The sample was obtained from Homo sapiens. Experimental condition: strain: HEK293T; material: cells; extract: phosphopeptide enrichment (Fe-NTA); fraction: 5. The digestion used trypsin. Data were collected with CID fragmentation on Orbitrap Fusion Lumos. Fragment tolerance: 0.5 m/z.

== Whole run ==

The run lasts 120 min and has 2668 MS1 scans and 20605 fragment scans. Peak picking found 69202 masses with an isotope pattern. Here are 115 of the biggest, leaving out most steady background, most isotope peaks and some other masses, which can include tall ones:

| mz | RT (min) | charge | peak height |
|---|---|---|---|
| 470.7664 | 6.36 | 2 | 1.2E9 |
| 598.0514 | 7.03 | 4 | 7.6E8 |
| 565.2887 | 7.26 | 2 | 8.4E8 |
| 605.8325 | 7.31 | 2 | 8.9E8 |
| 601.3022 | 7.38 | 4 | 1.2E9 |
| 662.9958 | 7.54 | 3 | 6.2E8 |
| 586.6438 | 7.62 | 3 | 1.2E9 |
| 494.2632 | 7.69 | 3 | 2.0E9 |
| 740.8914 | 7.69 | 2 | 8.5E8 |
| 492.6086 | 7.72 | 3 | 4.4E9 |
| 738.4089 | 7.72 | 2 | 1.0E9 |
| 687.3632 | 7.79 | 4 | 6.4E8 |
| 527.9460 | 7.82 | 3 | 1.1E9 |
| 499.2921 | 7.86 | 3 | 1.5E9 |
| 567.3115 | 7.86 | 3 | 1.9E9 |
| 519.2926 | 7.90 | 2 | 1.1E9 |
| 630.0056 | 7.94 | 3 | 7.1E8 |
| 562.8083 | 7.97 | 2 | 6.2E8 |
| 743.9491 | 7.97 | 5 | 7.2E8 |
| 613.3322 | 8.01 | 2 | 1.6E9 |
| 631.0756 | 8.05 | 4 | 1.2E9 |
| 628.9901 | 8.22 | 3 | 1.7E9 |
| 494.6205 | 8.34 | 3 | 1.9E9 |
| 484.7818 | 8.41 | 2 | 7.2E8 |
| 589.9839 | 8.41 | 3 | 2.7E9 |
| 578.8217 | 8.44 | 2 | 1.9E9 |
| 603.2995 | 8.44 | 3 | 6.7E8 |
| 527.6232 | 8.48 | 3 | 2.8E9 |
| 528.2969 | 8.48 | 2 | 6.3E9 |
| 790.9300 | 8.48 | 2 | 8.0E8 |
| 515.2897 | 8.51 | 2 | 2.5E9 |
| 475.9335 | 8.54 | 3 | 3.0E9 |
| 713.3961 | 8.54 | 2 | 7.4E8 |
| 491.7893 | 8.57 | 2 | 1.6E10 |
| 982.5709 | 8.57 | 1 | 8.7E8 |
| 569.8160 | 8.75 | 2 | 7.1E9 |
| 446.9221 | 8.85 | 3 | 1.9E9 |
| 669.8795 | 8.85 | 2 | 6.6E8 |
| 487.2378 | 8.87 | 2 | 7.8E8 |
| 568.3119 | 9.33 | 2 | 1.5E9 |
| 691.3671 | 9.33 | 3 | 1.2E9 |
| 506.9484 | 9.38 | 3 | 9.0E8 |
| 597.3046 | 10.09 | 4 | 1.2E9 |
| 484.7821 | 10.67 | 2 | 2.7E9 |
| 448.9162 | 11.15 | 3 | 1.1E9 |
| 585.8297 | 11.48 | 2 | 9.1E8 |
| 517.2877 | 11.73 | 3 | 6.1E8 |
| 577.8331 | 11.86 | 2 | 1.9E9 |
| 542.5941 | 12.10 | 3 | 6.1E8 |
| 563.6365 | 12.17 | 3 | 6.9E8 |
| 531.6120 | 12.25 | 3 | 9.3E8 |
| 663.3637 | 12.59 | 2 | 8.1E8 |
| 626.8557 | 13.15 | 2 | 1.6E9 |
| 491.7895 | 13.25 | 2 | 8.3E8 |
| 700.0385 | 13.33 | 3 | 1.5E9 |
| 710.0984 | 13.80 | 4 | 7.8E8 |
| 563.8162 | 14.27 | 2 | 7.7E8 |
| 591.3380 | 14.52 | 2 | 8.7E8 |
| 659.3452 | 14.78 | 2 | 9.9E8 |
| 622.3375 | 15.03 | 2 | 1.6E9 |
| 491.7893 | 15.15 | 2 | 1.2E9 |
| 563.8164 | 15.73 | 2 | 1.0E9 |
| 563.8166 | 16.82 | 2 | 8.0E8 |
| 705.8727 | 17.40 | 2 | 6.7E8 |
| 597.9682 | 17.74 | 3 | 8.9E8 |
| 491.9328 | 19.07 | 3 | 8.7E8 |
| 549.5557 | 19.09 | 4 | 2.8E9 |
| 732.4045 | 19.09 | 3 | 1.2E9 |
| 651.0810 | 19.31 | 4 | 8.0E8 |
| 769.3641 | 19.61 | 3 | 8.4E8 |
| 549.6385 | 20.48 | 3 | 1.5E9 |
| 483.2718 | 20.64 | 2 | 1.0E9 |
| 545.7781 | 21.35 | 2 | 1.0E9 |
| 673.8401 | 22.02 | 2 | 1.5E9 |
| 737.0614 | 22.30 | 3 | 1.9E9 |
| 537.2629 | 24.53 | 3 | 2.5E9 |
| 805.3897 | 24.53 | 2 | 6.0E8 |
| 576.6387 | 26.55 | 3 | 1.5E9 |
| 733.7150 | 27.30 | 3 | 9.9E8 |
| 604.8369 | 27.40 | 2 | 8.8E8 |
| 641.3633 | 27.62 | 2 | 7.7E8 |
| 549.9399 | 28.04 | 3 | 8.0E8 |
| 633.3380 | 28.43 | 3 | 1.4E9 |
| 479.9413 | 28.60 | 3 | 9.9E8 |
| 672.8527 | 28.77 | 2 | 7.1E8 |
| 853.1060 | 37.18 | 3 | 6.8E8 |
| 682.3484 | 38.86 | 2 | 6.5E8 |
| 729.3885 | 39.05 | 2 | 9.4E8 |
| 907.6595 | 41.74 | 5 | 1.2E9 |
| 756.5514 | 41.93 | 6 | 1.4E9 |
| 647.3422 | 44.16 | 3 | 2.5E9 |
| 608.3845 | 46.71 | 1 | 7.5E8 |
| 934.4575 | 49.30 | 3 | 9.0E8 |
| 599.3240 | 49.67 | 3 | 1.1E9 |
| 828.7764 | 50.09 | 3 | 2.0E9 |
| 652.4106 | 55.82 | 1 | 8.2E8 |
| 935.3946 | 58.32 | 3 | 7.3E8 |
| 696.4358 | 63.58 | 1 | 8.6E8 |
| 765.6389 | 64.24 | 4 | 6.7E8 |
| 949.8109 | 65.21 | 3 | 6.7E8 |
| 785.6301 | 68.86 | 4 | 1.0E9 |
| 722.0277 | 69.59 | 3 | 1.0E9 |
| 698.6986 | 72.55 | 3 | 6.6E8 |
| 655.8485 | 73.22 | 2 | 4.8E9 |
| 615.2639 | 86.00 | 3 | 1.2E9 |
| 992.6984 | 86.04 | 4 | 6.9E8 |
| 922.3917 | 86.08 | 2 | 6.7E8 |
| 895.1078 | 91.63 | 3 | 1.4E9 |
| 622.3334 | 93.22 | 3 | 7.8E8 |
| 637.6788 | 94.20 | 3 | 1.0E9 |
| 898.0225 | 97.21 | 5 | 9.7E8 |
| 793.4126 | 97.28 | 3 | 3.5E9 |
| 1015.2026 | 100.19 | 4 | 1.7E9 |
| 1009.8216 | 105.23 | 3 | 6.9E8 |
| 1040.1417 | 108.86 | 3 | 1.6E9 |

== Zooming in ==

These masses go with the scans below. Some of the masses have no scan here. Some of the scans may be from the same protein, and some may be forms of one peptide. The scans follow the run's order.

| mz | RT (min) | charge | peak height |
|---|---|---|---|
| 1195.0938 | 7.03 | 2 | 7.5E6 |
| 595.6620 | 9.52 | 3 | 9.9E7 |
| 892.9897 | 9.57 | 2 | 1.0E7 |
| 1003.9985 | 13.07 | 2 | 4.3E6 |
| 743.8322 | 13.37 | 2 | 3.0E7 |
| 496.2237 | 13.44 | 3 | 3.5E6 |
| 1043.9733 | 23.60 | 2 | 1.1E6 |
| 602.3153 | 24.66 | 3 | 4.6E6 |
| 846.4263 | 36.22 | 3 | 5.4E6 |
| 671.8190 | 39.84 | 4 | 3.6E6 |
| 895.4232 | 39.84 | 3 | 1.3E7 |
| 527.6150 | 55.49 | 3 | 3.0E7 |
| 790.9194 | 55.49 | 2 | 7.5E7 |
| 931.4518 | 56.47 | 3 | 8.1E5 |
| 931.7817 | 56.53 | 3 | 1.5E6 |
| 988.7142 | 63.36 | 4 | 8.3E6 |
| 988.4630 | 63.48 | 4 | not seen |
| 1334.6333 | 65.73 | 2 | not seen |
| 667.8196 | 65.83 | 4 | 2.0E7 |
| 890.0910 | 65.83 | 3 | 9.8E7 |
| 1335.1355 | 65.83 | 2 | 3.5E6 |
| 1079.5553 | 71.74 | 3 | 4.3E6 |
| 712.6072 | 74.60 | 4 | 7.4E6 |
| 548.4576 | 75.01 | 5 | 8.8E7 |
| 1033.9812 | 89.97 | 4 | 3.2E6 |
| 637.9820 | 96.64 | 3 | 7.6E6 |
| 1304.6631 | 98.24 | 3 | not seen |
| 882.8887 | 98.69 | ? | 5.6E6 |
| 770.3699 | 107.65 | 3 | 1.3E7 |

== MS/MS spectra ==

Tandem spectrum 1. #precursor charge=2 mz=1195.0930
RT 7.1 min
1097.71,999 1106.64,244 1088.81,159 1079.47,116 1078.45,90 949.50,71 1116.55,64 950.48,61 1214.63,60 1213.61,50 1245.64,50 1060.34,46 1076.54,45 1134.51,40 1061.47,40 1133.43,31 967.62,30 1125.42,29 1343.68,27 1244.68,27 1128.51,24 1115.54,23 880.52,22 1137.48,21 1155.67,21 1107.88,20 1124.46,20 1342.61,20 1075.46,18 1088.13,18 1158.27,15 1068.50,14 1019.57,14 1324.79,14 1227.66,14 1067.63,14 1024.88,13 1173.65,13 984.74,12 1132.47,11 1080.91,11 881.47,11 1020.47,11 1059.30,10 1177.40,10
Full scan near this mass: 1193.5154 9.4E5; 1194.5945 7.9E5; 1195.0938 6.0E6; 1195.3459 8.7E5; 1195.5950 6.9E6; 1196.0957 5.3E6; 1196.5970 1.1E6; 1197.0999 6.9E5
Top hit: [TMT6plex]-RK[TMT6plex]HS[Phospho]PS[Phospho]PPPPTPTESR, probability 20% / [TMT6plex]-RK[TMT6plex]HS[Phospho]PSPPPPTPTES[Phospho]R, probability 20% / [TMT6plex]-RK[TMT6plex]HSPS[Phospho]PPPPTPTES[Phospho]R, probability 10% / [TMT6plex]-RK[TMT6plex]HSPS[Phospho]PPPPT[Phospho]PTESR, probability 10% / something else, probability 40%
From: SWI/SNF complex subunit SMARCC1 (SMARCC1, Q92922), if the peptide is right
Peak assignments (best match):
b3	880.52
b3 iso1	881.47
b4-H3PO4	949.50
y10	1078.45
a5	1116.55
b6-H3PO4	1213.61
y12-H3PO4	1244.68
y11	1245.64

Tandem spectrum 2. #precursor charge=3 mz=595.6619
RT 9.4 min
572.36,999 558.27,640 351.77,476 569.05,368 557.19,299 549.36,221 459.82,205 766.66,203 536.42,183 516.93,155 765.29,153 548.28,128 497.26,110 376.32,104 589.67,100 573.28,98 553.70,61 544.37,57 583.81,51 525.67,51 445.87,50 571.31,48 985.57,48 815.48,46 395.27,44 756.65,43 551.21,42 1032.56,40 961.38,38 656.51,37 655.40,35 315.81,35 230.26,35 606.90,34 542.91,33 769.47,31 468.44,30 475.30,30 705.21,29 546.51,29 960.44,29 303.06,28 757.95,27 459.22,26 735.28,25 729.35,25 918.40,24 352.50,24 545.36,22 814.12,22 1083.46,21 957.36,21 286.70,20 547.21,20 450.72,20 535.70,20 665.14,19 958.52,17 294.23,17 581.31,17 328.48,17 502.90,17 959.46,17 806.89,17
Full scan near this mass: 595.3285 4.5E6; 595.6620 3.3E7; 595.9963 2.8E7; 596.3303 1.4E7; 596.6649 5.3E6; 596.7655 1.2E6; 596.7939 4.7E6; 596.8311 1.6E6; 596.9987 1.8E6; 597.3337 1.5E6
Top hit: [TMT6plex]-K[TMT6plex]DSENT[Phospho]PVK[TMT6plex], probability 99%
From: SWI/SNF complex subunit SMARCC1 (SMARCC1, Q92922)
Peak assignments:
b2^2	351.77
y1	376.32
b3^2	395.27
b4^2	459.82
y2	475.30
b5^2	516.93
b6-H3PO4^2	558.27
y3	572.36
y3 iso1	573.28
precursor-H2O^3	589.67
b7-H3PO4^2	606.90
y4-H3PO4	655.40
b8-H3PO4^2	656.51
y5-H3PO4	769.47
b4	918.40
y7-H3PO4	985.57
b5	1032.56
y7	1083.46

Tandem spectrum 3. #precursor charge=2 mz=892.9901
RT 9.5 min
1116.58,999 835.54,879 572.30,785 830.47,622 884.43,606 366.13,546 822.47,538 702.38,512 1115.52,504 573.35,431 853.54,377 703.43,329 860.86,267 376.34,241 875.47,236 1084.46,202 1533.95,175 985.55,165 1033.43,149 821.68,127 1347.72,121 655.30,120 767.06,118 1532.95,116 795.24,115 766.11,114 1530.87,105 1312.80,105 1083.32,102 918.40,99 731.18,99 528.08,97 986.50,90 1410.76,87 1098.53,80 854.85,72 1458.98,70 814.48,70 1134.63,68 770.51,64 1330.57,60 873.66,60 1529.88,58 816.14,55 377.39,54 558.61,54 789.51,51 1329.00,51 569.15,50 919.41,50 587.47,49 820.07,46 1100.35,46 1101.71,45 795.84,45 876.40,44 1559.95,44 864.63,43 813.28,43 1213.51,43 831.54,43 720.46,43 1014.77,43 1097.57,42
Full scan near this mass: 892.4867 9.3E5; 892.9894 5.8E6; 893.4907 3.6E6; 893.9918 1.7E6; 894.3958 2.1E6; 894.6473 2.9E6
The same neutral mass as scan 2, in a different charge state and at about the same time. Shared peaks include scan 2's b4, y1, y3 and y7.
Top hit: [TMT6plex]-K[TMT6plex]DSENT[Phospho]PVK[TMT6plex], probability 98%
From: SWI/SNF complex subunit SMARCC1 (SMARCC1, Q92922)
Peak assignments:
y1	376.34
y3	572.30
b1	587.47
y4-H3PO4	655.30
b2	702.38
b3	789.51
b4	918.40
b4 iso1	919.41
y7-H3PO4	985.55
y7-H3PO4 iso1	986.50
y7	1083.32
y8-H3PO4	1100.35
b6-H3PO4	1115.52
b6	1213.51

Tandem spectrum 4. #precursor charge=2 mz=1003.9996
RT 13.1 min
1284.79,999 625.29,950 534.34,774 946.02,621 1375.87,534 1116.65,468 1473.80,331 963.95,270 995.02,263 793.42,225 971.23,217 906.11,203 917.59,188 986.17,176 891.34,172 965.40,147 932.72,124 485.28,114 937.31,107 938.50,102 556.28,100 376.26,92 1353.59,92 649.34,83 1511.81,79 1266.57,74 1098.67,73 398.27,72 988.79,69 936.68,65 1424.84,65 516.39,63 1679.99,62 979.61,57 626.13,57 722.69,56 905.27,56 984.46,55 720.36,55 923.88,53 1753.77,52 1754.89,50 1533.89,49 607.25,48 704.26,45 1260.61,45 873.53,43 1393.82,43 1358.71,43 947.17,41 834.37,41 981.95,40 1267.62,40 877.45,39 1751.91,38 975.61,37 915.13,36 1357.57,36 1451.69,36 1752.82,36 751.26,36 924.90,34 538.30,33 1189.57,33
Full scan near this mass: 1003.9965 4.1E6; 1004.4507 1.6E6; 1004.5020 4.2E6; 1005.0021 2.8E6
Top hit: [TMT6plex]-PASAS[Phospho]PAPNANADGTK[TMT6plex], probability 99%
From: BCL-6 corepressor (BCOR, Q6W2J9)
Peak assignments:
y1	376.26
b2	398.27
b3	485.28
y3-H2O	516.39
y3	534.34
b4-H2O	538.30
b4	556.28
b5-H3PO4	625.29
b5-H3PO4 iso1	626.13
y4	649.34
y5	720.36
b7-H3PO4	793.42
y6	834.37
b7-H2O	873.53
b7	891.34
precursor-H2O^2	995.02
y9-H2O	1098.67
y9	1116.65
b11-H3PO4	1189.57
b12-H3PO4	1260.61
y11-H2O	1266.57
y11	1284.79
y12-H3PO4	1353.59
b12	1358.71
y13-H3PO4	1424.84
y12	1451.69
b13	1473.80
y14-H3PO4	1511.81
b15-H3PO4	1533.89

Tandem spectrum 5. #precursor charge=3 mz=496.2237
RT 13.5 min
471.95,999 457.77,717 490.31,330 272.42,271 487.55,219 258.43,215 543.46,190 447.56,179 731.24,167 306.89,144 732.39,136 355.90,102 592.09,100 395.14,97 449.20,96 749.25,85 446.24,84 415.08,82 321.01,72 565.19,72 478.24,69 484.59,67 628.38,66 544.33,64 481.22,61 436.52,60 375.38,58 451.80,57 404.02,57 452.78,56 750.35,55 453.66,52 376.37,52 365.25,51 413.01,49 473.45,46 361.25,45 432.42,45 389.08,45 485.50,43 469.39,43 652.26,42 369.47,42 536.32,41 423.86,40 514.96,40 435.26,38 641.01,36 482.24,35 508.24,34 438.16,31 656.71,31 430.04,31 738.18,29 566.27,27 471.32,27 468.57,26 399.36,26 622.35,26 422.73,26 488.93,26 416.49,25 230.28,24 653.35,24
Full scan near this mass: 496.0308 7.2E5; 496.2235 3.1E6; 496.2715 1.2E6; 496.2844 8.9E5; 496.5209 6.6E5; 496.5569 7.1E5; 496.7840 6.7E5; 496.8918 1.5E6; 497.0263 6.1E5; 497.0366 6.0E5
Top hit: [TMT6plex]-M[Oxidation]S[Phospho]PPPSGFGER, probability 99%
From: Isoform 2 of Ribonucleoprotein PTB-binding 1 (RAVER1, Q8IY67-2)
Peak assignments:
y3	361.25
b2-H3PO4	446.24
y9^2	471.95
y4	508.24
b9-H3PO4^2	543.46
y5	565.19
y5 iso1	566.27
b9^2	592.09
y6	652.26
y6 iso1	653.35
y7-H2O	731.24
b4	738.18
y7	749.25

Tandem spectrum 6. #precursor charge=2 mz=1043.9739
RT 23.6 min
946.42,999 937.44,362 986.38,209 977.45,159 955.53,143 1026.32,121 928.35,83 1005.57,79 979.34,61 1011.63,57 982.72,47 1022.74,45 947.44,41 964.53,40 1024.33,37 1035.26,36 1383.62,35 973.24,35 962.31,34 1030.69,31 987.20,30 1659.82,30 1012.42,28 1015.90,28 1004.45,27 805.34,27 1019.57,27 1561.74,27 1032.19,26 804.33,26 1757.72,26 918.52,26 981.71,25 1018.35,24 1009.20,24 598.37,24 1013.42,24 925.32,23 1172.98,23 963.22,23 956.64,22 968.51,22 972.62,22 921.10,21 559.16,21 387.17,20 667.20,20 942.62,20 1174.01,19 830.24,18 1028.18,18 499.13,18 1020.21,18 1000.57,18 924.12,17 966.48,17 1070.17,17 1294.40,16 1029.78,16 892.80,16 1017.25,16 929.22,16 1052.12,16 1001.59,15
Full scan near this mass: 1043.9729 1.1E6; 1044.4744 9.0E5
Top hit: [TMT6plex]-TPVAS[Phospho]T[Phospho]HSISSAATPDR, probability 55% / [TMT6plex]-TPVAS[Phospho]THS[Phospho]ISSAATPDR, probability 15% / something else, probability 30%
From: MAP/microtubule affinity-regulating kinase 3 (MARK3, P27448), if the peptide is right
Peak assignments (best match):
y3	387.17
y5	559.16
b4	598.37
y8	804.33
a6	918.52
b6-H2O	928.35
b6-H2O iso1	929.22
b6	946.42
b6 iso1	947.44
y10-H2O	986.38
y10-H2O iso1	987.20
y10	1004.45
y15-H3PO4	1561.74
y15	1659.82

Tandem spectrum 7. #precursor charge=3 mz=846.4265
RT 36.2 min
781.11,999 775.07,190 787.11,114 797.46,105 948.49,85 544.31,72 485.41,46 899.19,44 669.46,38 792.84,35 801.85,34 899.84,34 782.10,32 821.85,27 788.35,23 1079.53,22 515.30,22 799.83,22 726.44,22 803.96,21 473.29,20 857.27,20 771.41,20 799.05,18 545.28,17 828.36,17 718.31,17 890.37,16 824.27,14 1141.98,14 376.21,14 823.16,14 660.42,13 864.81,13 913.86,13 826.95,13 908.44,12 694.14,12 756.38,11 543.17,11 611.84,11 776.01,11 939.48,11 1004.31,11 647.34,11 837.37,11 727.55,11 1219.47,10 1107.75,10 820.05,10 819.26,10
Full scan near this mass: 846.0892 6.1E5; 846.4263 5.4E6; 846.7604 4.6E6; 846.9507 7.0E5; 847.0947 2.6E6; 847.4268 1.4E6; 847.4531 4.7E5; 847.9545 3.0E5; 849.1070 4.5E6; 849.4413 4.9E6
Top hit: [TMT6plex]-K[TMT6plex]RPEPSS[Phospho]DYDLS[Phospho]PAK[TMT6plex], probability 55% / [TMT6plex]-K[TMT6plex]RPEPS[Phospho]SDYDLS[Phospho]PAK[TMT6plex], probability 45%
From: BCL-6 corepressor (BCOR, Q6W2J9)
Peak assignments (best match):
b4^2	485.41
y3	544.31
y3 iso1	545.28
b8-H3PO4^2	669.46
b9^2	799.83
b12-H3PO4^2	948.49

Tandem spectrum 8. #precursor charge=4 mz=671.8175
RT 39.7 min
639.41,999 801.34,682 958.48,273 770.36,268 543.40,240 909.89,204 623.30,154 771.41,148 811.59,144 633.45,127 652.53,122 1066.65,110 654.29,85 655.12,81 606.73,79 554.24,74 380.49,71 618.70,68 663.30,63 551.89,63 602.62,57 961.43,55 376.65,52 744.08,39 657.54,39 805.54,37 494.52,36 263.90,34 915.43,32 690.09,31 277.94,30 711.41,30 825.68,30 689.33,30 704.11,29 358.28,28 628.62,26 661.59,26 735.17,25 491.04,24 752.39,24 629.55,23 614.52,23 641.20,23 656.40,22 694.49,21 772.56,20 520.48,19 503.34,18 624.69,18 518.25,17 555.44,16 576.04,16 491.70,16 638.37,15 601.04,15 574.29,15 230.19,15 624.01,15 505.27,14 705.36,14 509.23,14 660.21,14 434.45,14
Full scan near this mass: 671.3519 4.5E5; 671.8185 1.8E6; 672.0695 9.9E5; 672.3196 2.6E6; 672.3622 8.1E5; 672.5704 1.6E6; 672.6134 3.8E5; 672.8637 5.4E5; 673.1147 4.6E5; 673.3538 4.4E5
Top hit: [TMT6plex]-QPVSEPPADQVASDM[Oxidation]PHS[Phospho]PTLR, probability 85% / [TMT6plex]-QPVSEPPADQVASDM[Oxidation]PHSPT[Phospho]LR, probability 10% / [TMT6plex]-QPVSEPPADQVAS[Phospho]DM[Oxidation]PHSPTLR, probability 5%
From: BCL-6 corepressor (BCOR, Q6W2J9)
Peak assignments (best match):
b1	358.28
b3	554.24
b4-H2O	623.30
y17^3	639.41
y11^2	654.29
b11^2	689.33
y12^2	704.11
b5-H2O	752.39
b5	770.36
b5 iso1	771.41
y16^2	909.89

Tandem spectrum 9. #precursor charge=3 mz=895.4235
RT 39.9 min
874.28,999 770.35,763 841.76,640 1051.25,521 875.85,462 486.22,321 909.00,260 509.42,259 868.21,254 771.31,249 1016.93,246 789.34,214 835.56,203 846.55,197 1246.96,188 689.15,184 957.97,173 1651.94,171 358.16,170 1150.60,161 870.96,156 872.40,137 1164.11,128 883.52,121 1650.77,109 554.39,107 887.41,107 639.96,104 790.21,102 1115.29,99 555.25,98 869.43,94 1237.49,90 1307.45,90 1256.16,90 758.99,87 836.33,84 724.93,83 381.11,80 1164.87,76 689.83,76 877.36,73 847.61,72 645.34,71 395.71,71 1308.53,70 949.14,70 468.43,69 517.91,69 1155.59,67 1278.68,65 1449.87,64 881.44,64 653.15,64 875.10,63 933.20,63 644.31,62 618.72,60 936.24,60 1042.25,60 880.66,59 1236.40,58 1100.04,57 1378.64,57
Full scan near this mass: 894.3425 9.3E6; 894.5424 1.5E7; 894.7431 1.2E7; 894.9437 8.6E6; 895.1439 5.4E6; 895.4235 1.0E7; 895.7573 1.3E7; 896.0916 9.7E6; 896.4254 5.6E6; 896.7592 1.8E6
Same neutral mass as scan 8, in a different charge state and at about the same time. The peaks in common include scan 8's b1, b3, b5 and b11^2.
Top hit: [TMT6plex]-QPVSEPPADQVASDM[Oxidation]PHS[Phospho]PTLR, probability 98%
From: BCL-6 corepressor (BCOR, Q6W2J9)
Peak assignments:
b1	358.16
y4	486.22
b3	554.39
y10^2	618.72
b10^2	639.96
y11-H2O^2	645.34
y5	653.15
b11^2	689.15
b12^2	724.93
y13-H2O^2	758.99
b5	770.35
b5 iso1	771.31
y7-H3PO4	789.34
y7	887.41
y17-H3PO4^2	909.00
y17^2	957.97
b17^2 or y19-H3PO4^2	1016.93
b18-H3PO4^2	1051.25
y20^2 or y21-H3PO4^2	1115.29
b9	1150.60
y21^2	1164.11
y10	1236.40
b10	1278.68
y11	1307.45
b14	1650.77

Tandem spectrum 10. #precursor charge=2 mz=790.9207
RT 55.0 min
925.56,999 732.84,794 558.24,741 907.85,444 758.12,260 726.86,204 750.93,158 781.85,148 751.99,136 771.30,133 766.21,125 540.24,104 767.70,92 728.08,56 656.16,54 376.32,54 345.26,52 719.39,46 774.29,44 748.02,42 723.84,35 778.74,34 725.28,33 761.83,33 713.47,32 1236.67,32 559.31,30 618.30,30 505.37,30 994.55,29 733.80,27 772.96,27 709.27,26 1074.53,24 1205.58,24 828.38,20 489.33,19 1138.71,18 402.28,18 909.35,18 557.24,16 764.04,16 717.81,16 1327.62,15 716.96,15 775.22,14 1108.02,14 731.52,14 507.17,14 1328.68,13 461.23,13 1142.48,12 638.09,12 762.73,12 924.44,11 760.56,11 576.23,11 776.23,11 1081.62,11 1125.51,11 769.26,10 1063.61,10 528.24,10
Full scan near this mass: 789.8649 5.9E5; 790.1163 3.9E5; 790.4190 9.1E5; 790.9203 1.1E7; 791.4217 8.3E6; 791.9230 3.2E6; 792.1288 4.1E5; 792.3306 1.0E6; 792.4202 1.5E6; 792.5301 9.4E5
Top hit: [TMT6plex]-DGSS[Phospho]PPLLEK[TMT6plex], probability 98%
From: BCL-6 corepressor (BCOR, Q6W2J9)
Peak assignments:
b1	345.26
y1	376.32
y2	505.37
b4-H3PO4	558.24
b4-H3PO4 iso1	559.31
y3	618.30
b4	656.16
y4-H2O	713.47
a5	725.28
precursor-H2O^2	781.85
y5	828.38
y6	925.56
y7-H3PO4	994.55
y7-H2O	1074.53
y8-H3PO4	1081.62
y9-H3PO4	1138.71
b9	1205.58
y9	1236.67

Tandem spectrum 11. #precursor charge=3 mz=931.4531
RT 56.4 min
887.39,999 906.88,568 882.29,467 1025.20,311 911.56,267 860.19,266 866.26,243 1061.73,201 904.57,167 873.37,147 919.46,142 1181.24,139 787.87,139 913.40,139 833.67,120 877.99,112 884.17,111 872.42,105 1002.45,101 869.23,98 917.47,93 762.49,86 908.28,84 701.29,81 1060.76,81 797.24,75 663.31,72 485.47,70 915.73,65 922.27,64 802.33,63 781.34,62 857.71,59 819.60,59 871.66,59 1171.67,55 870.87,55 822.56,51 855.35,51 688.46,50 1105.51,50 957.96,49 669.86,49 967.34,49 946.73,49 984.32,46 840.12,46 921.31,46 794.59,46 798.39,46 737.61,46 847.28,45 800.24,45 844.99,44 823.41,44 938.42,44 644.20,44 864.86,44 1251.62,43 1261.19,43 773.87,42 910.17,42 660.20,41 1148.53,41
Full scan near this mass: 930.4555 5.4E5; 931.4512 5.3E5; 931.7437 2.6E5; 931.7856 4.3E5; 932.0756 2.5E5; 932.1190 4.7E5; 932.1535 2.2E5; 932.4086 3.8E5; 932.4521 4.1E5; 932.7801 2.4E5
Top hit: [TMT6plex]-TAT[Phospho]YNGPPASPSLSHEATPLSQTR, probability 65% / [TMT6plex]-T[Phospho]ATYNGPPASPSLSHEATPLSQTR, probability 15% / something else, probability 20%
From: MAP/microtubule affinity-regulating kinase 3 (MARK3, P27448)
Peak assignments (best match):
y6	701.29
y14^2	762.49
y7	802.33
y8-H2O	855.35
b5	860.19
y8	873.37
b15-NH3^2 or b15-H2O^2	887.39
b16-H3PO4^2	911.56
y18^2	938.42
y9	1002.45
y21^2	1105.51

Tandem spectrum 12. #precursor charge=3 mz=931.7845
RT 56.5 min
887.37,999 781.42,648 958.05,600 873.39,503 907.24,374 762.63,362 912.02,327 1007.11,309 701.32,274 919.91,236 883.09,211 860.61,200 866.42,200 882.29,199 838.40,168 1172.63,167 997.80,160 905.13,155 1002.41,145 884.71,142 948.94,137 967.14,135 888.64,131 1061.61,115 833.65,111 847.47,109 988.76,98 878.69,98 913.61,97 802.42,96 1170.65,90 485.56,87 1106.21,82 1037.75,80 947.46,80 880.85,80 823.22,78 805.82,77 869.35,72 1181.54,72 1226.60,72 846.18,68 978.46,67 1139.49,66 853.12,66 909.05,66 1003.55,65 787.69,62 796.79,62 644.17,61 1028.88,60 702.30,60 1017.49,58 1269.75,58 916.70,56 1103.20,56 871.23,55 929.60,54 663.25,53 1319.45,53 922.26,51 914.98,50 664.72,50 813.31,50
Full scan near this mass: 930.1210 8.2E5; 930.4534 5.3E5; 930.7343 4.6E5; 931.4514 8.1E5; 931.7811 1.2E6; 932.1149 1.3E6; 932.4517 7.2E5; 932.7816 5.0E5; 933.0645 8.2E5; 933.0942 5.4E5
Top hit: [TMT6plex]-TATYNGPPAS[Phospho]PSLSHEATPLSQTR at M+1, probability 65% / [TMT6plex]-TAT[Phospho]YNGPPASPSLSHEATPLSQTR at M+1, probability 5% / something else, probability 30%
From: MAP/microtubule affinity-regulating kinase 3 (MARK3, P27448), if the peptide is right
Peak assignments (best match):
y6	701.32
y6 iso1	702.30
y14^2	762.63
y15-H3PO4^2	796.79
y7	802.42
y8	873.39
y17-H3PO4^2	880.85
b15-H2O^2 or b15-NH3^2	887.37
y18-H3PO4^2	929.60
y19-H3PO4^2	958.05
y18^2	978.46
b18-H3PO4^2 or y19-H2O^2	997.80
y9	1002.41
y9 iso1	1003.55
y19^2	1007.11
y10	1139.49
y11	1226.60

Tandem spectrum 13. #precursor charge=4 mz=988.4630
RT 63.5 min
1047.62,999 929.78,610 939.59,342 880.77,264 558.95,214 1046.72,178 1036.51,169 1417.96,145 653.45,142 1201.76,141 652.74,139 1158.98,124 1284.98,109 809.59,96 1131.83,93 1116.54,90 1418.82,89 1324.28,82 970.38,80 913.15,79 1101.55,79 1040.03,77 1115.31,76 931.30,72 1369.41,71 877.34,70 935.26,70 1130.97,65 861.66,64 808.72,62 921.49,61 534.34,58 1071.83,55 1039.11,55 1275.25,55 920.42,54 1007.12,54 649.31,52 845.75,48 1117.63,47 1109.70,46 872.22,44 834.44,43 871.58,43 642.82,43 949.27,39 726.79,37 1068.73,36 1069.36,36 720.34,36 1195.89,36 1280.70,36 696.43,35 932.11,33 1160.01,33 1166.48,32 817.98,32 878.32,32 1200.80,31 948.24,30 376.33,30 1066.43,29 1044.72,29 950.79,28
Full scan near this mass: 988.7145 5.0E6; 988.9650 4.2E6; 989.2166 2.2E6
Top hit: [TMT6plex]-M[Oxidation]GGTDAVITNVSGSVSSAGRPAS[Phospho]AS[Phospho]PAPNANADGTK[TMT6plex] at M+1, probability 35% / [TMT6plex]-M[Oxidation]GGTDAVITNVSGSVSSAGRPAS[Phospho]AS[Phospho]PAPN[Deamidated]ANADGTK[TMT6plex], probability 25% / [TMT6plex]-M[Oxidation]GGTDAVITNVSGSVSS[Phospho]AGRPASAS[Phospho]PAPNANADGTK[TMT6plex] at M+1, probability 5% / something else, probability 35%
From: BCL-6 corepressor (BCOR, Q6W2J9), if the peptide is right
Peak assignments (best match):
y1	376.33
y3	534.34
y9^2	558.95
y4	649.31
y5	720.34
y6	834.44
b7	877.34
b7 iso1	878.32
y15^2 or y16-H3PO4^2	880.77
y16^2	929.78
y21-H3PO4^2	1109.70
y9	1116.54
y9 iso1	1117.63
y21^2 or y22-H3PO4^2	1158.98
b25-H3PO4^2 or y11	1284.98
b27^2	1417.96

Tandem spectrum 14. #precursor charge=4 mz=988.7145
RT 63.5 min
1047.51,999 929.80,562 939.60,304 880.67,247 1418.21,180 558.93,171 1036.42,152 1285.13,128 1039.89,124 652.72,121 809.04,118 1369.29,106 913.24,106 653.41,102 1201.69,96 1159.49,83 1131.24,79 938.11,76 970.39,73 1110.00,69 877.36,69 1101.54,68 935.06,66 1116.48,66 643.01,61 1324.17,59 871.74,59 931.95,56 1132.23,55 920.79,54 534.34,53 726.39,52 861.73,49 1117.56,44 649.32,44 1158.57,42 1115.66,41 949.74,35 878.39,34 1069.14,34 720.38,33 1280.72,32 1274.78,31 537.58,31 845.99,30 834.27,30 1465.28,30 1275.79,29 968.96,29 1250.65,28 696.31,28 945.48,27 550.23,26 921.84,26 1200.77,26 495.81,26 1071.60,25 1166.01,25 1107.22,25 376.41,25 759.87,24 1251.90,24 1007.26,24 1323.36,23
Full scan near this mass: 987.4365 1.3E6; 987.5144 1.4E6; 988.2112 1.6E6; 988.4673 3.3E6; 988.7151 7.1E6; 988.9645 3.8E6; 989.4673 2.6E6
Top hit: [TMT6plex]-M[Oxidation]GGTDAVITNVSGSVSSAGRPAS[Phospho]AS[Phospho]PAPNANADGTK[TMT6plex] at M+2, probability 45% / [TMT6plex]-M[Oxidation]GGTDAVITN[Deamidated]VSGSVSSAGRPAS[Phospho]AS[Phospho]PAPNANADGTK[TMT6plex] at M+1, probability 25% / [TMT6plex]-M[Oxidation]GGTDAVITNVSGSVSSAGRPAS[Phospho]AS[Phospho]PAPN[Deamidated]ANADGTK[TMT6plex] at M+1, probability 10% / something else, probability 20%
From: BCL-6 corepressor (BCOR, Q6W2J9), if the peptide is right
Peak assignments (best match):
y1	376.41
y3	534.34
y9^2	558.93
y4	649.32
b11^2	652.72
y5	720.38
y6	834.27
b7	877.36
b7 iso1	878.39
y16-H3PO4^2 or y15^2	880.67
y16^2	929.80
b19^2	968.96
y18^2	1036.42
b20^2	1047.51
y19^2	1071.60
y9	1116.48
y9 iso1	1117.56
b22^2	1131.24
y21^2	1158.57
y22-H3PO4^2 or y35-H3PO4^3	1159.49
y25-H3PO4^2	1274.78

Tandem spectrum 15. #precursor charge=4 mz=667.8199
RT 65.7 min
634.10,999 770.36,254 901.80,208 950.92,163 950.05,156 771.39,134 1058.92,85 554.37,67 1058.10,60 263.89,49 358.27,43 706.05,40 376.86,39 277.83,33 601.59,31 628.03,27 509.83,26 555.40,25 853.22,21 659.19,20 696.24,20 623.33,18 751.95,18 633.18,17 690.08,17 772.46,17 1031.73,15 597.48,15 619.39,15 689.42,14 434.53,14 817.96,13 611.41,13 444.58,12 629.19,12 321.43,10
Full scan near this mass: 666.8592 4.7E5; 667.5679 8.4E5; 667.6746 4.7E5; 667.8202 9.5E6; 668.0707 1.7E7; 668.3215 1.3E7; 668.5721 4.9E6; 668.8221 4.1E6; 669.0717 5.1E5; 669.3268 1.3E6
Compared with scan 8, this peptide measures about 15.99 Da lighter. Shared peaks include that scan's b1, b3 and b5. Moved by the same mass, divided by the ion's charge: scan 8's y16^2 to 901.80, y17^3 to 634.10.
Top hit: [TMT6plex]-QPVSEPPADQVASDMPHS[Phospho]PTLR, probability 85% / [TMT6plex]-QPVSEPPADQVASDMPHSPT[Phospho]LR, probability 10%
From: BCL-6 corepressor (BCOR, Q6W2J9)
Peak assignments (best match):
b1	358.27
y8^2	509.83
b3	554.37
y17^3	634.10
b5	770.36
b5 iso1	771.39
y15^2	853.22
y16^2	901.80
y17^2	950.05
y19^2	1058.10
y20-H3PO4^2	1058.92

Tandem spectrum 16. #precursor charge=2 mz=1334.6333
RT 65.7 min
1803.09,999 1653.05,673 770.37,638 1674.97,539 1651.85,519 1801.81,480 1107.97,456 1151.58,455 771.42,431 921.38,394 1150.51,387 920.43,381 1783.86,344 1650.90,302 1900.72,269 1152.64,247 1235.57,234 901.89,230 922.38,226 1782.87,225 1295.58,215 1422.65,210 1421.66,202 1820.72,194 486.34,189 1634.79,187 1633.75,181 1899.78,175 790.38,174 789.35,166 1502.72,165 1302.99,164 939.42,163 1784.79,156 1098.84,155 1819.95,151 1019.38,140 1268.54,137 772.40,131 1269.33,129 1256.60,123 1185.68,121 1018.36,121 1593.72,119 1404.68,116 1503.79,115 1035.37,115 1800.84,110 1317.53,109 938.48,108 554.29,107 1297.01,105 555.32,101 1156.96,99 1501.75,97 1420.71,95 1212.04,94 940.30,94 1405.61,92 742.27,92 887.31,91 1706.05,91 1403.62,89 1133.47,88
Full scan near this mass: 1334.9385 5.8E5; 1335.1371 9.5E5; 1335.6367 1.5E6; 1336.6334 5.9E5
Against scan 9, this peptide measures about 16.00 Da lighter. Recurring here: scan 9's b3, b5, b9, b14, y4 and y7.
Top hit: [TMT6plex]-QPVSEPPADQVASDMPHS[Phospho]PTLR, probability 95%
From: BCL-6 corepressor (BCOR, Q6W2J9)
Peak assignments:
y4	486.34
b3	554.29
b5	770.37
y7-H3PO4	789.35
y6	790.38
y7	887.31
y8-H3PO4	920.43
y8	1018.36
b8 or y9-H3PO4	1035.37
y20^2	1107.97
y9	1133.47
b9	1150.51
y13-H3PO4	1420.71
y13-NH3	1501.75
y14	1633.75
y14 iso1	1634.79
b14	1650.90
y17-H3PO4	1800.84
y16	1801.81

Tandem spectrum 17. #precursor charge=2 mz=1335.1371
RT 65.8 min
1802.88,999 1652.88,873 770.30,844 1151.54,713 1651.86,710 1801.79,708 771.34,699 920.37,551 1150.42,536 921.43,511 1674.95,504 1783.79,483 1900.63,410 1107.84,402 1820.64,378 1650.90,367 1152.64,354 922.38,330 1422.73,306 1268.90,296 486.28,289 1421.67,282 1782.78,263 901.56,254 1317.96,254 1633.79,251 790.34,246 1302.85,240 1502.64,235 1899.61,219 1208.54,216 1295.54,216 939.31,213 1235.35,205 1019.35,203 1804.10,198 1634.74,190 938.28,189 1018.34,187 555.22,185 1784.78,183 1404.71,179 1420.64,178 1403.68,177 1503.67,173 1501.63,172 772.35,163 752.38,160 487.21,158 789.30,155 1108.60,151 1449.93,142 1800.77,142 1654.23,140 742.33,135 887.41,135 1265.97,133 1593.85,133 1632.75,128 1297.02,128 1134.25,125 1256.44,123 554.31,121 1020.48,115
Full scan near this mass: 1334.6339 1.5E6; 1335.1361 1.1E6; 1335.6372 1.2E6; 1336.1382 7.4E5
Top hit: [TMT6plex]-QPVSEPPADQVASDMPHS[Phospho]PTLR at M+1, probability 75% / [TMT6plex]-QPVSEPPADQ[Deamidated]VASDMPHS[Phospho]PTLR, probability 20%
From: BCL-6 corepressor (BCOR, Q6W2J9)
Peak assignments (best match):
y4	486.28
b3	554.31
y5-H3PO4	555.22
a5	742.33
b5-H2O	752.38
b5	770.30
y7-H3PO4	789.30
y6	790.34
y7	887.41
y16^2	901.56
y8-H3PO4	920.37
y8	1018.34
y20^2	1107.84
b9	1150.42
y13-H3PO4	1420.64
y13-NH3	1501.63
b14-H2O	1632.75
y14 or b14-NH3	1633.79
b14	1650.90
y17-H3PO4	1800.77
y16	1801.79

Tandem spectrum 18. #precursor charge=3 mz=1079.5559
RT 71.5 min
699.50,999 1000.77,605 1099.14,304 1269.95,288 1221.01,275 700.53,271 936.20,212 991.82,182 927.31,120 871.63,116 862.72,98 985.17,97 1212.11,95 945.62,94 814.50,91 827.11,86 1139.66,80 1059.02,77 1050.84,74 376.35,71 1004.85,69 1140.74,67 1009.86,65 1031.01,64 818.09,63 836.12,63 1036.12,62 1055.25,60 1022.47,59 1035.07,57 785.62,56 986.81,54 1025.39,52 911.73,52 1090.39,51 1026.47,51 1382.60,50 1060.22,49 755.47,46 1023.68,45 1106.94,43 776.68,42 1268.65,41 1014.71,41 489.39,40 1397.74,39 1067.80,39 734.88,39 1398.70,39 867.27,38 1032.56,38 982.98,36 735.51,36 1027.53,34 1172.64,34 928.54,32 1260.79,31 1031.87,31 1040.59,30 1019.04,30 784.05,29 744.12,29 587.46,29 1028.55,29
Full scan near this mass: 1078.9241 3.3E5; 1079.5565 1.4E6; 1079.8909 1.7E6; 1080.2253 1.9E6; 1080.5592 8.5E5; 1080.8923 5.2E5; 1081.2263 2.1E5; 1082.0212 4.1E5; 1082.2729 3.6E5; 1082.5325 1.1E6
Top hit: [TMT6plex]-K[TMT6plex]VSGDSSHTETT[Phospho]AEEVPEDPLLK[TMT6plex], probability 35% / [TMT6plex]-K[TMT6plex]VSGDSSHTET[Phospho]TAEEVPEDPLLK[TMT6plex], probability 25% / [TMT6plex]-K[TMT6plex]VSGDSS[Phospho]HTETTAEEVPEDPLLK[TMT6plex], probability 15% / [TMT6plex]-K[TMT6plex]VS[Phospho]GDSSHTETTAEEVPEDPLLK[TMT6plex], probability 10% / something else, probability 15%
From: BCL-6 corepressor (BCOR, Q6W2J9)
Peak assignments (best match):
y1	376.35
y2	489.39
b1	587.46
y4	699.50
y4 iso1	700.53
y11^2	734.88
b3-H2O	755.47
y5	814.50
y13-H3PO4^2	827.11
b12-H3PO4^2	836.12
b13-H3PO4^2	871.63
b14-H3PO4^2	936.20
b5	945.62
b14^2	985.17
b15-H3PO4^2	1000.77
b6	1032.56
y7	1040.59
b16^2	1099.14
y8	1139.66
y8 iso1	1140.74
b18^2	1212.11
b19-H3PO4^2	1221.01
y9	1268.65
b19^2	1269.95
y10	1397.74
y10 iso1	1398.70

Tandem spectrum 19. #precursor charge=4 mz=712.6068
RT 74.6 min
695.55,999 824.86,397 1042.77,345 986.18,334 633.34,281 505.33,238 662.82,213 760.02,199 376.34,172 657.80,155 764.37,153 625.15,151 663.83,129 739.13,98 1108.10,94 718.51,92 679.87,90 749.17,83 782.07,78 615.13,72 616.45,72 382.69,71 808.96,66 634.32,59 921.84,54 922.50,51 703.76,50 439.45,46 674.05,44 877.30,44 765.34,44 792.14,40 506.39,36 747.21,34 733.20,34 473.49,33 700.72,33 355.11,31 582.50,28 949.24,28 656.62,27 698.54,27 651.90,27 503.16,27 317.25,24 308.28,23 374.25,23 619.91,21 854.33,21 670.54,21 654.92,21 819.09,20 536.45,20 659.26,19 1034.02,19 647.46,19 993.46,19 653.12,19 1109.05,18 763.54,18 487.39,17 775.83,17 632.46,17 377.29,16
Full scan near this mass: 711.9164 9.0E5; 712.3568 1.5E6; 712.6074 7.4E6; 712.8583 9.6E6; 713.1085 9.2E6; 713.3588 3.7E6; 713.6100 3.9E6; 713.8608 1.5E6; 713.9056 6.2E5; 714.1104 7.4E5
Top hit: [TMT6plex]-SMVDASEEK[TMT6plex]T[Phospho]PEQIMQEK[TMT6plex], probability 90% / [TMT6plex]-SMVDAS[Phospho]EEK[TMT6plex]TPEQIMQEK[TMT6plex], probability 5%
From: Centromere protein H (CENPH, Q9H3R5)
Peak assignments (best match):
b1	317.25
y1	376.34
y1 iso1	377.29
y2	505.33
y2 iso1	506.39
y3	633.34
y3 iso1	634.32
y9-H3PO4^2	657.80
b9^2	718.51
b10-H3PO4^2	760.02
y4	764.37
y4 iso1	765.34
b13^2	986.18
b14^2	1042.77
b15^2	1108.10

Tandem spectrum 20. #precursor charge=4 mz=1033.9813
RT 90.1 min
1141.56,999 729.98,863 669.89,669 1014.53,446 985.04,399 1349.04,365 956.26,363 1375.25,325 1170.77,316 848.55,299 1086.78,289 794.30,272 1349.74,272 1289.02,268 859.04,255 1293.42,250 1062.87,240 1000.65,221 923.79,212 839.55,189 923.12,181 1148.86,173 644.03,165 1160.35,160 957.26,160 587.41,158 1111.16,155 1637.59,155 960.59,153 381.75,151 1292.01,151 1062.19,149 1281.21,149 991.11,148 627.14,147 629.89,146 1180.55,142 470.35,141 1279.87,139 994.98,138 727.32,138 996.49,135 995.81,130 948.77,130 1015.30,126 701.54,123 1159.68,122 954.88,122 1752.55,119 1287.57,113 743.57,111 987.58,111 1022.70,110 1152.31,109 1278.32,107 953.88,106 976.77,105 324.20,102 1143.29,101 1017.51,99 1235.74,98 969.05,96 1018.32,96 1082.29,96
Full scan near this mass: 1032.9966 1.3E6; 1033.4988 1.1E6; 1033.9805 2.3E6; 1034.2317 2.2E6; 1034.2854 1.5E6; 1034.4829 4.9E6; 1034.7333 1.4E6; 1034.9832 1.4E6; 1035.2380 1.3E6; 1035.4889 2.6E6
Top hit: [TMT6plex]-GVK[TMT6plex]PVFSIGDEEEYDTDEIDSSSMS[Phospho]DDDRK[TMT6plex], probability 35% / [TMT6plex]-GVK[TMT6plex]PVFSIGDEEEYDTDEIDSSS[Phospho]MSDDDRK[TMT6plex], probability 25% / [TMT6plex]-GVK[TMT6plex]PVFSIGDEEEYDTDEIDSS[Phospho]SMSDDDRK[TMT6plex], probability 25% / [TMT6plex]-GVK[TMT6plex]PVFSIGDEEEYDTDEIDS[Phospho]SSMSDDDRK[TMT6plex], probability 15%
From: TBC1 domain family member 23 (TBC1D23, Q9NUY8)
Peak assignments (best match):
y3^2	324.20
y4^2	381.75
b5^2	470.35
b7^2	587.41
b8^2	644.03
y10-H3PO4^2	669.89
y11-H3PO4^2	727.32
b10^2	729.98
b3	743.57
y13-H3PO4^2	848.55
b12^2	859.04
b13^2	923.79
y14^2 or y23-H3PO4^3	954.88
y15-H3PO4^2	956.26
y23^3	987.58
y16^2 or b15^2	1062.87
b6	1086.78
b17^2	1170.77
y20-H3PO4^2	1289.02
b19^2	1292.01
b20^2	1349.04
y22-H3PO4^2	1375.25
b26-H3PO4^2	1637.59
b28-H3PO4^2	1752.55

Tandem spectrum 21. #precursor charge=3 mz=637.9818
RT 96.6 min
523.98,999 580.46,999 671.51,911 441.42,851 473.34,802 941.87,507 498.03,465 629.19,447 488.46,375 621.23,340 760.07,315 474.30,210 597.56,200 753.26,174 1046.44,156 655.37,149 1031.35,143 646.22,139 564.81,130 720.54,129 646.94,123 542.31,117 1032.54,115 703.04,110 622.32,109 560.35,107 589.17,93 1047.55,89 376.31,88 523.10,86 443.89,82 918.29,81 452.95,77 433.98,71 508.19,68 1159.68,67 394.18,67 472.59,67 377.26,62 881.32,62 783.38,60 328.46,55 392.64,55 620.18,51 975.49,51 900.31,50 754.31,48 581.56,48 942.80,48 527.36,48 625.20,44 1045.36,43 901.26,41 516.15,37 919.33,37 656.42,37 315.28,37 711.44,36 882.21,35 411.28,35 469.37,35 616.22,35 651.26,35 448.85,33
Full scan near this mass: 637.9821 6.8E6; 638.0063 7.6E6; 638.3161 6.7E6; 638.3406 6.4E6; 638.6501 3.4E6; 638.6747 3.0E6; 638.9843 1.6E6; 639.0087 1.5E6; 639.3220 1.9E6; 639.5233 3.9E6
Top hit: no confident match

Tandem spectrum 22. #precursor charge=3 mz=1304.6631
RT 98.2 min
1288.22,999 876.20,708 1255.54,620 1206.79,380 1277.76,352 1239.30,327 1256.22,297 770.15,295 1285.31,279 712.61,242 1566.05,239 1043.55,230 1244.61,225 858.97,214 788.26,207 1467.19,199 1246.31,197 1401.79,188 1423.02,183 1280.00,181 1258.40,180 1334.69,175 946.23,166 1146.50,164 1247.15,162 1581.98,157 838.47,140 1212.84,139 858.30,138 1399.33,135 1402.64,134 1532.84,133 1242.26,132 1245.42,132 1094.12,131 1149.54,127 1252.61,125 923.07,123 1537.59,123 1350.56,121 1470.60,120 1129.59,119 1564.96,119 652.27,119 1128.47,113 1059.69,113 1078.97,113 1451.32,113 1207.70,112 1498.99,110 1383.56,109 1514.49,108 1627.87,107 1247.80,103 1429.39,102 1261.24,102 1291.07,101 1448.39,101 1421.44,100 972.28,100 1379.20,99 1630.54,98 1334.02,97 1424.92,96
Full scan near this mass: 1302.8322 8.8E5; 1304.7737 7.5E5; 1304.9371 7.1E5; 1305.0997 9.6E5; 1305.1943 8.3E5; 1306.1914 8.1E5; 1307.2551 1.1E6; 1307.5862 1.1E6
Top hit: [TMT6plex]-EGLSGDALSSPSAPEPVVGT[Phospho]PDDK[TMT6plex]LDADYIK[TMT6plex] at M+1, probability 99%
From: SEC14-like protein 1 (SEC14L1, Q92503)
Peak assignments:
y3	652.27
b6	788.26
y5	838.47
y11^2	876.20
b8	972.28
y15^2	1094.12
b10-H2O or y28^3	1128.47
b21^2	1129.59
b10	1146.50
y18-H3PO4^2 or y17^2	1206.79
y19-H3PO4^2	1242.26
b23^2	1244.61
y18^2	1255.54
y19^2	1291.07
y20^2	1334.69
b13-H2O or y21^2	1383.56
b13	1401.79
b13 iso1	1402.64
b24^2	1423.02
b15	1627.87
b28^2	1630.54

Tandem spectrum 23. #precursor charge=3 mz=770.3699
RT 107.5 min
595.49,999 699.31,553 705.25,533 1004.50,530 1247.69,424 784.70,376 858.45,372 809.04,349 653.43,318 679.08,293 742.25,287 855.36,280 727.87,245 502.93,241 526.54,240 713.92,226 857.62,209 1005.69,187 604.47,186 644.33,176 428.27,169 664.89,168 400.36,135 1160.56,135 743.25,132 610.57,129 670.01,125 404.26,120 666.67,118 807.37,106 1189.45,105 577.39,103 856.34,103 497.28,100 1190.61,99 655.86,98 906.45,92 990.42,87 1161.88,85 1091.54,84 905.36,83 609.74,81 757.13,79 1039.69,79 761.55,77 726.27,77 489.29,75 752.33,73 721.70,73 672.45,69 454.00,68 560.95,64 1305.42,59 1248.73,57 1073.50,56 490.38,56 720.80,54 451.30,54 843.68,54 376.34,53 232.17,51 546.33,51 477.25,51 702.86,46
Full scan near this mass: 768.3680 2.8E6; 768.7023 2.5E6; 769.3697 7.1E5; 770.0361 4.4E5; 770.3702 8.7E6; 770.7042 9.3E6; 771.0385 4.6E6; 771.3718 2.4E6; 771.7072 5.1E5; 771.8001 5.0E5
Top hit: [TMT6plex]-GLPLGS[Phospho]AVSS[Phospho]PVLFS[Phospho]PVGR, probability 95%
From: Nuclear pore complex protein Nup133 (NUP133, Q8WUM0)
Peak assignments:
y2	232.17
b2	400.36
y4	428.27
y9-H3PO4^2	477.25
b3 or y5-H3PO4	497.28
b8^2	502.93
y9^2	526.54
b9^2	546.33
y10-H3PO4^2	560.95
y11-H3PO4^2	604.47
y10^2	609.74
y6-H3PO4	644.33
y11^2	653.43
b12-H3PO4^2	679.08
y12^2	702.86
b12^2	727.87
y6	742.25
y6 iso1	743.25
b13^2	784.70
b14-H3PO4^2	809.04
y7	855.36
y7 iso1	856.34
b7	905.36
y17-H3PO4^2 or b8-H3PO4	906.45
b16^2 or b17-H3PO4^2	990.42
b8	1004.50
b8 iso1	1005.69
b17^2	1039.69
b9-H2O	1073.50
b9	1091.54
b10-H3PO4	1160.56
y11	1305.42

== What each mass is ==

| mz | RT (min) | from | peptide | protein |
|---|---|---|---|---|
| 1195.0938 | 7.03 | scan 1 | [TMT6plex]-RK[TMT6plex]HS[Phospho]PS[Phospho]PPPPTPTESR (only a guess) | SMARCC1, if the peptide is right |
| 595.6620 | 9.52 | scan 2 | [TMT6plex]-K[TMT6plex]DSENT[Phospho]PVK[TMT6plex] | SMARCC1 |
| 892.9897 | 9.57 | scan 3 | [TMT6plex]-K[TMT6plex]DSENT[Phospho]PVK[TMT6plex] | SMARCC1 |
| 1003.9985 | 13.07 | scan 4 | [TMT6plex]-PASAS[Phospho]PAPNANADGTK[TMT6plex] | BCOR |
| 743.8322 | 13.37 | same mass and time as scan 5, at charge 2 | [TMT6plex]-M[Oxidation]S[Phospho]PPPSGFGER | RAVER1 |
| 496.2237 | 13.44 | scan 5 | [TMT6plex]-M[Oxidation]S[Phospho]PPPSGFGER | RAVER1 |
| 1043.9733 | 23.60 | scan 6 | [TMT6plex]-TPVAS[Phospho]T[Phospho]HSISSAATPDR (uncertain) | MARK3, if the peptide is right |
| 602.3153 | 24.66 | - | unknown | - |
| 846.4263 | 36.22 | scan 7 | [TMT6plex]-K[TMT6plex]RPEPSS[Phospho]DYDLS[Phospho]PAK[TMT6plex] (site uncertain) | BCOR |
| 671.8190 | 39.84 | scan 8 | [TMT6plex]-QPVSEPPADQVASDM[Oxidation]PHS[Phospho]PTLR (site uncertain) | BCOR |
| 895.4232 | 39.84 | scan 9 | [TMT6plex]-QPVSEPPADQVASDM[Oxidation]PHS[Phospho]PTLR | BCOR |
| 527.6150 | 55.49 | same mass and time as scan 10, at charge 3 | [TMT6plex]-DGSS[Phospho]PPLLEK[TMT6plex] | BCOR |
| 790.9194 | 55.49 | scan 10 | [TMT6plex]-DGSS[Phospho]PPLLEK[TMT6plex] | BCOR |
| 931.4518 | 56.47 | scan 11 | [TMT6plex]-TAT[Phospho]YNGPPASPSLSHEATPLSQTR (site uncertain) | MARK3 |
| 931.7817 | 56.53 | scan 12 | [TMT6plex]-TATYNGPPAS[Phospho]PSLSHEATPLSQTR at M+1 (uncertain) | MARK3, if the peptide is right |
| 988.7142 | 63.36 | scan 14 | [TMT6plex]-M[Oxidation]GGTDAVITNVSGSVSSAGRPAS[Phospho]AS[Phospho]PAPNANADGTK[TMT6plex] at M+2 (only a guess) | BCOR, if the peptide is right |
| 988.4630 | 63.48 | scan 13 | [TMT6plex]-M[Oxidation]GGTDAVITNVSGSVSSAGRPAS[Phospho]AS[Phospho]PAPNANADGTK[TMT6plex] at M+1 (only a guess) | BCOR, if the peptide is right |
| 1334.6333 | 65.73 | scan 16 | [TMT6plex]-QPVSEPPADQVASDMPHS[Phospho]PTLR | BCOR |
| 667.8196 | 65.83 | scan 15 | [TMT6plex]-QPVSEPPADQVASDMPHS[Phospho]PTLR (site uncertain) | BCOR |
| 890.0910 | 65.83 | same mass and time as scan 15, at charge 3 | [TMT6plex]-QPVSEPPADQVASDMPHS[Phospho]PTLR (site uncertain) | BCOR |
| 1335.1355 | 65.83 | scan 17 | [TMT6plex]-QPVSEPPADQVASDMPHS[Phospho]PTLR at M+1 (uncertain) | BCOR |
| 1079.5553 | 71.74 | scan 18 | [TMT6plex]-K[TMT6plex]VSGDSSHTETT[Phospho]AEEVPEDPLLK[TMT6plex] (site uncertain) | BCOR |
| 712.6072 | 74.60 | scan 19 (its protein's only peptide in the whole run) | [TMT6plex]-SMVDASEEK[TMT6plex]T[Phospho]PEQIMQEK[TMT6plex] (site uncertain) | CENPH (rests on one peptide) |
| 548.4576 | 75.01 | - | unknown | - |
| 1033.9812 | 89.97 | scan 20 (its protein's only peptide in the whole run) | [TMT6plex]-GVK[TMT6plex]PVFSIGDEEEYDTDEIDSSSMS[Phospho]DDDRK[TMT6plex] (site uncertain) | TBC1D23 (rests on one peptide) |
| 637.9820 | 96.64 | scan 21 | unknown | - |
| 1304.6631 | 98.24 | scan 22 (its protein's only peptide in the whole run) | [TMT6plex]-EGLSGDALSSPSAPEPVVGT[Phospho]PDDK[TMT6plex]LDADYIK[TMT6plex] at M+1 | SEC14L1 (rests on one peptide) |
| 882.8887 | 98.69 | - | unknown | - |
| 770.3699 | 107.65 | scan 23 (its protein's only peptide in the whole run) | [TMT6plex]-GLPLGS[Phospho]AVSS[Phospho]PVLFS[Phospho]PVGR | NUP133 (rests on one peptide) |

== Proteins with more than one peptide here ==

- Scans 4, 7, 8, 9, 10, 15, 16, 17 and 18: 5 peptides of BCL-6 corepressor (BCOR, Q6W2J9). These scans cover residues 420-429, 567-582, 1110-1131, 1137-1159 and 1399-1413 of its 1755 residues. Scans 13 and 14 may belong here too.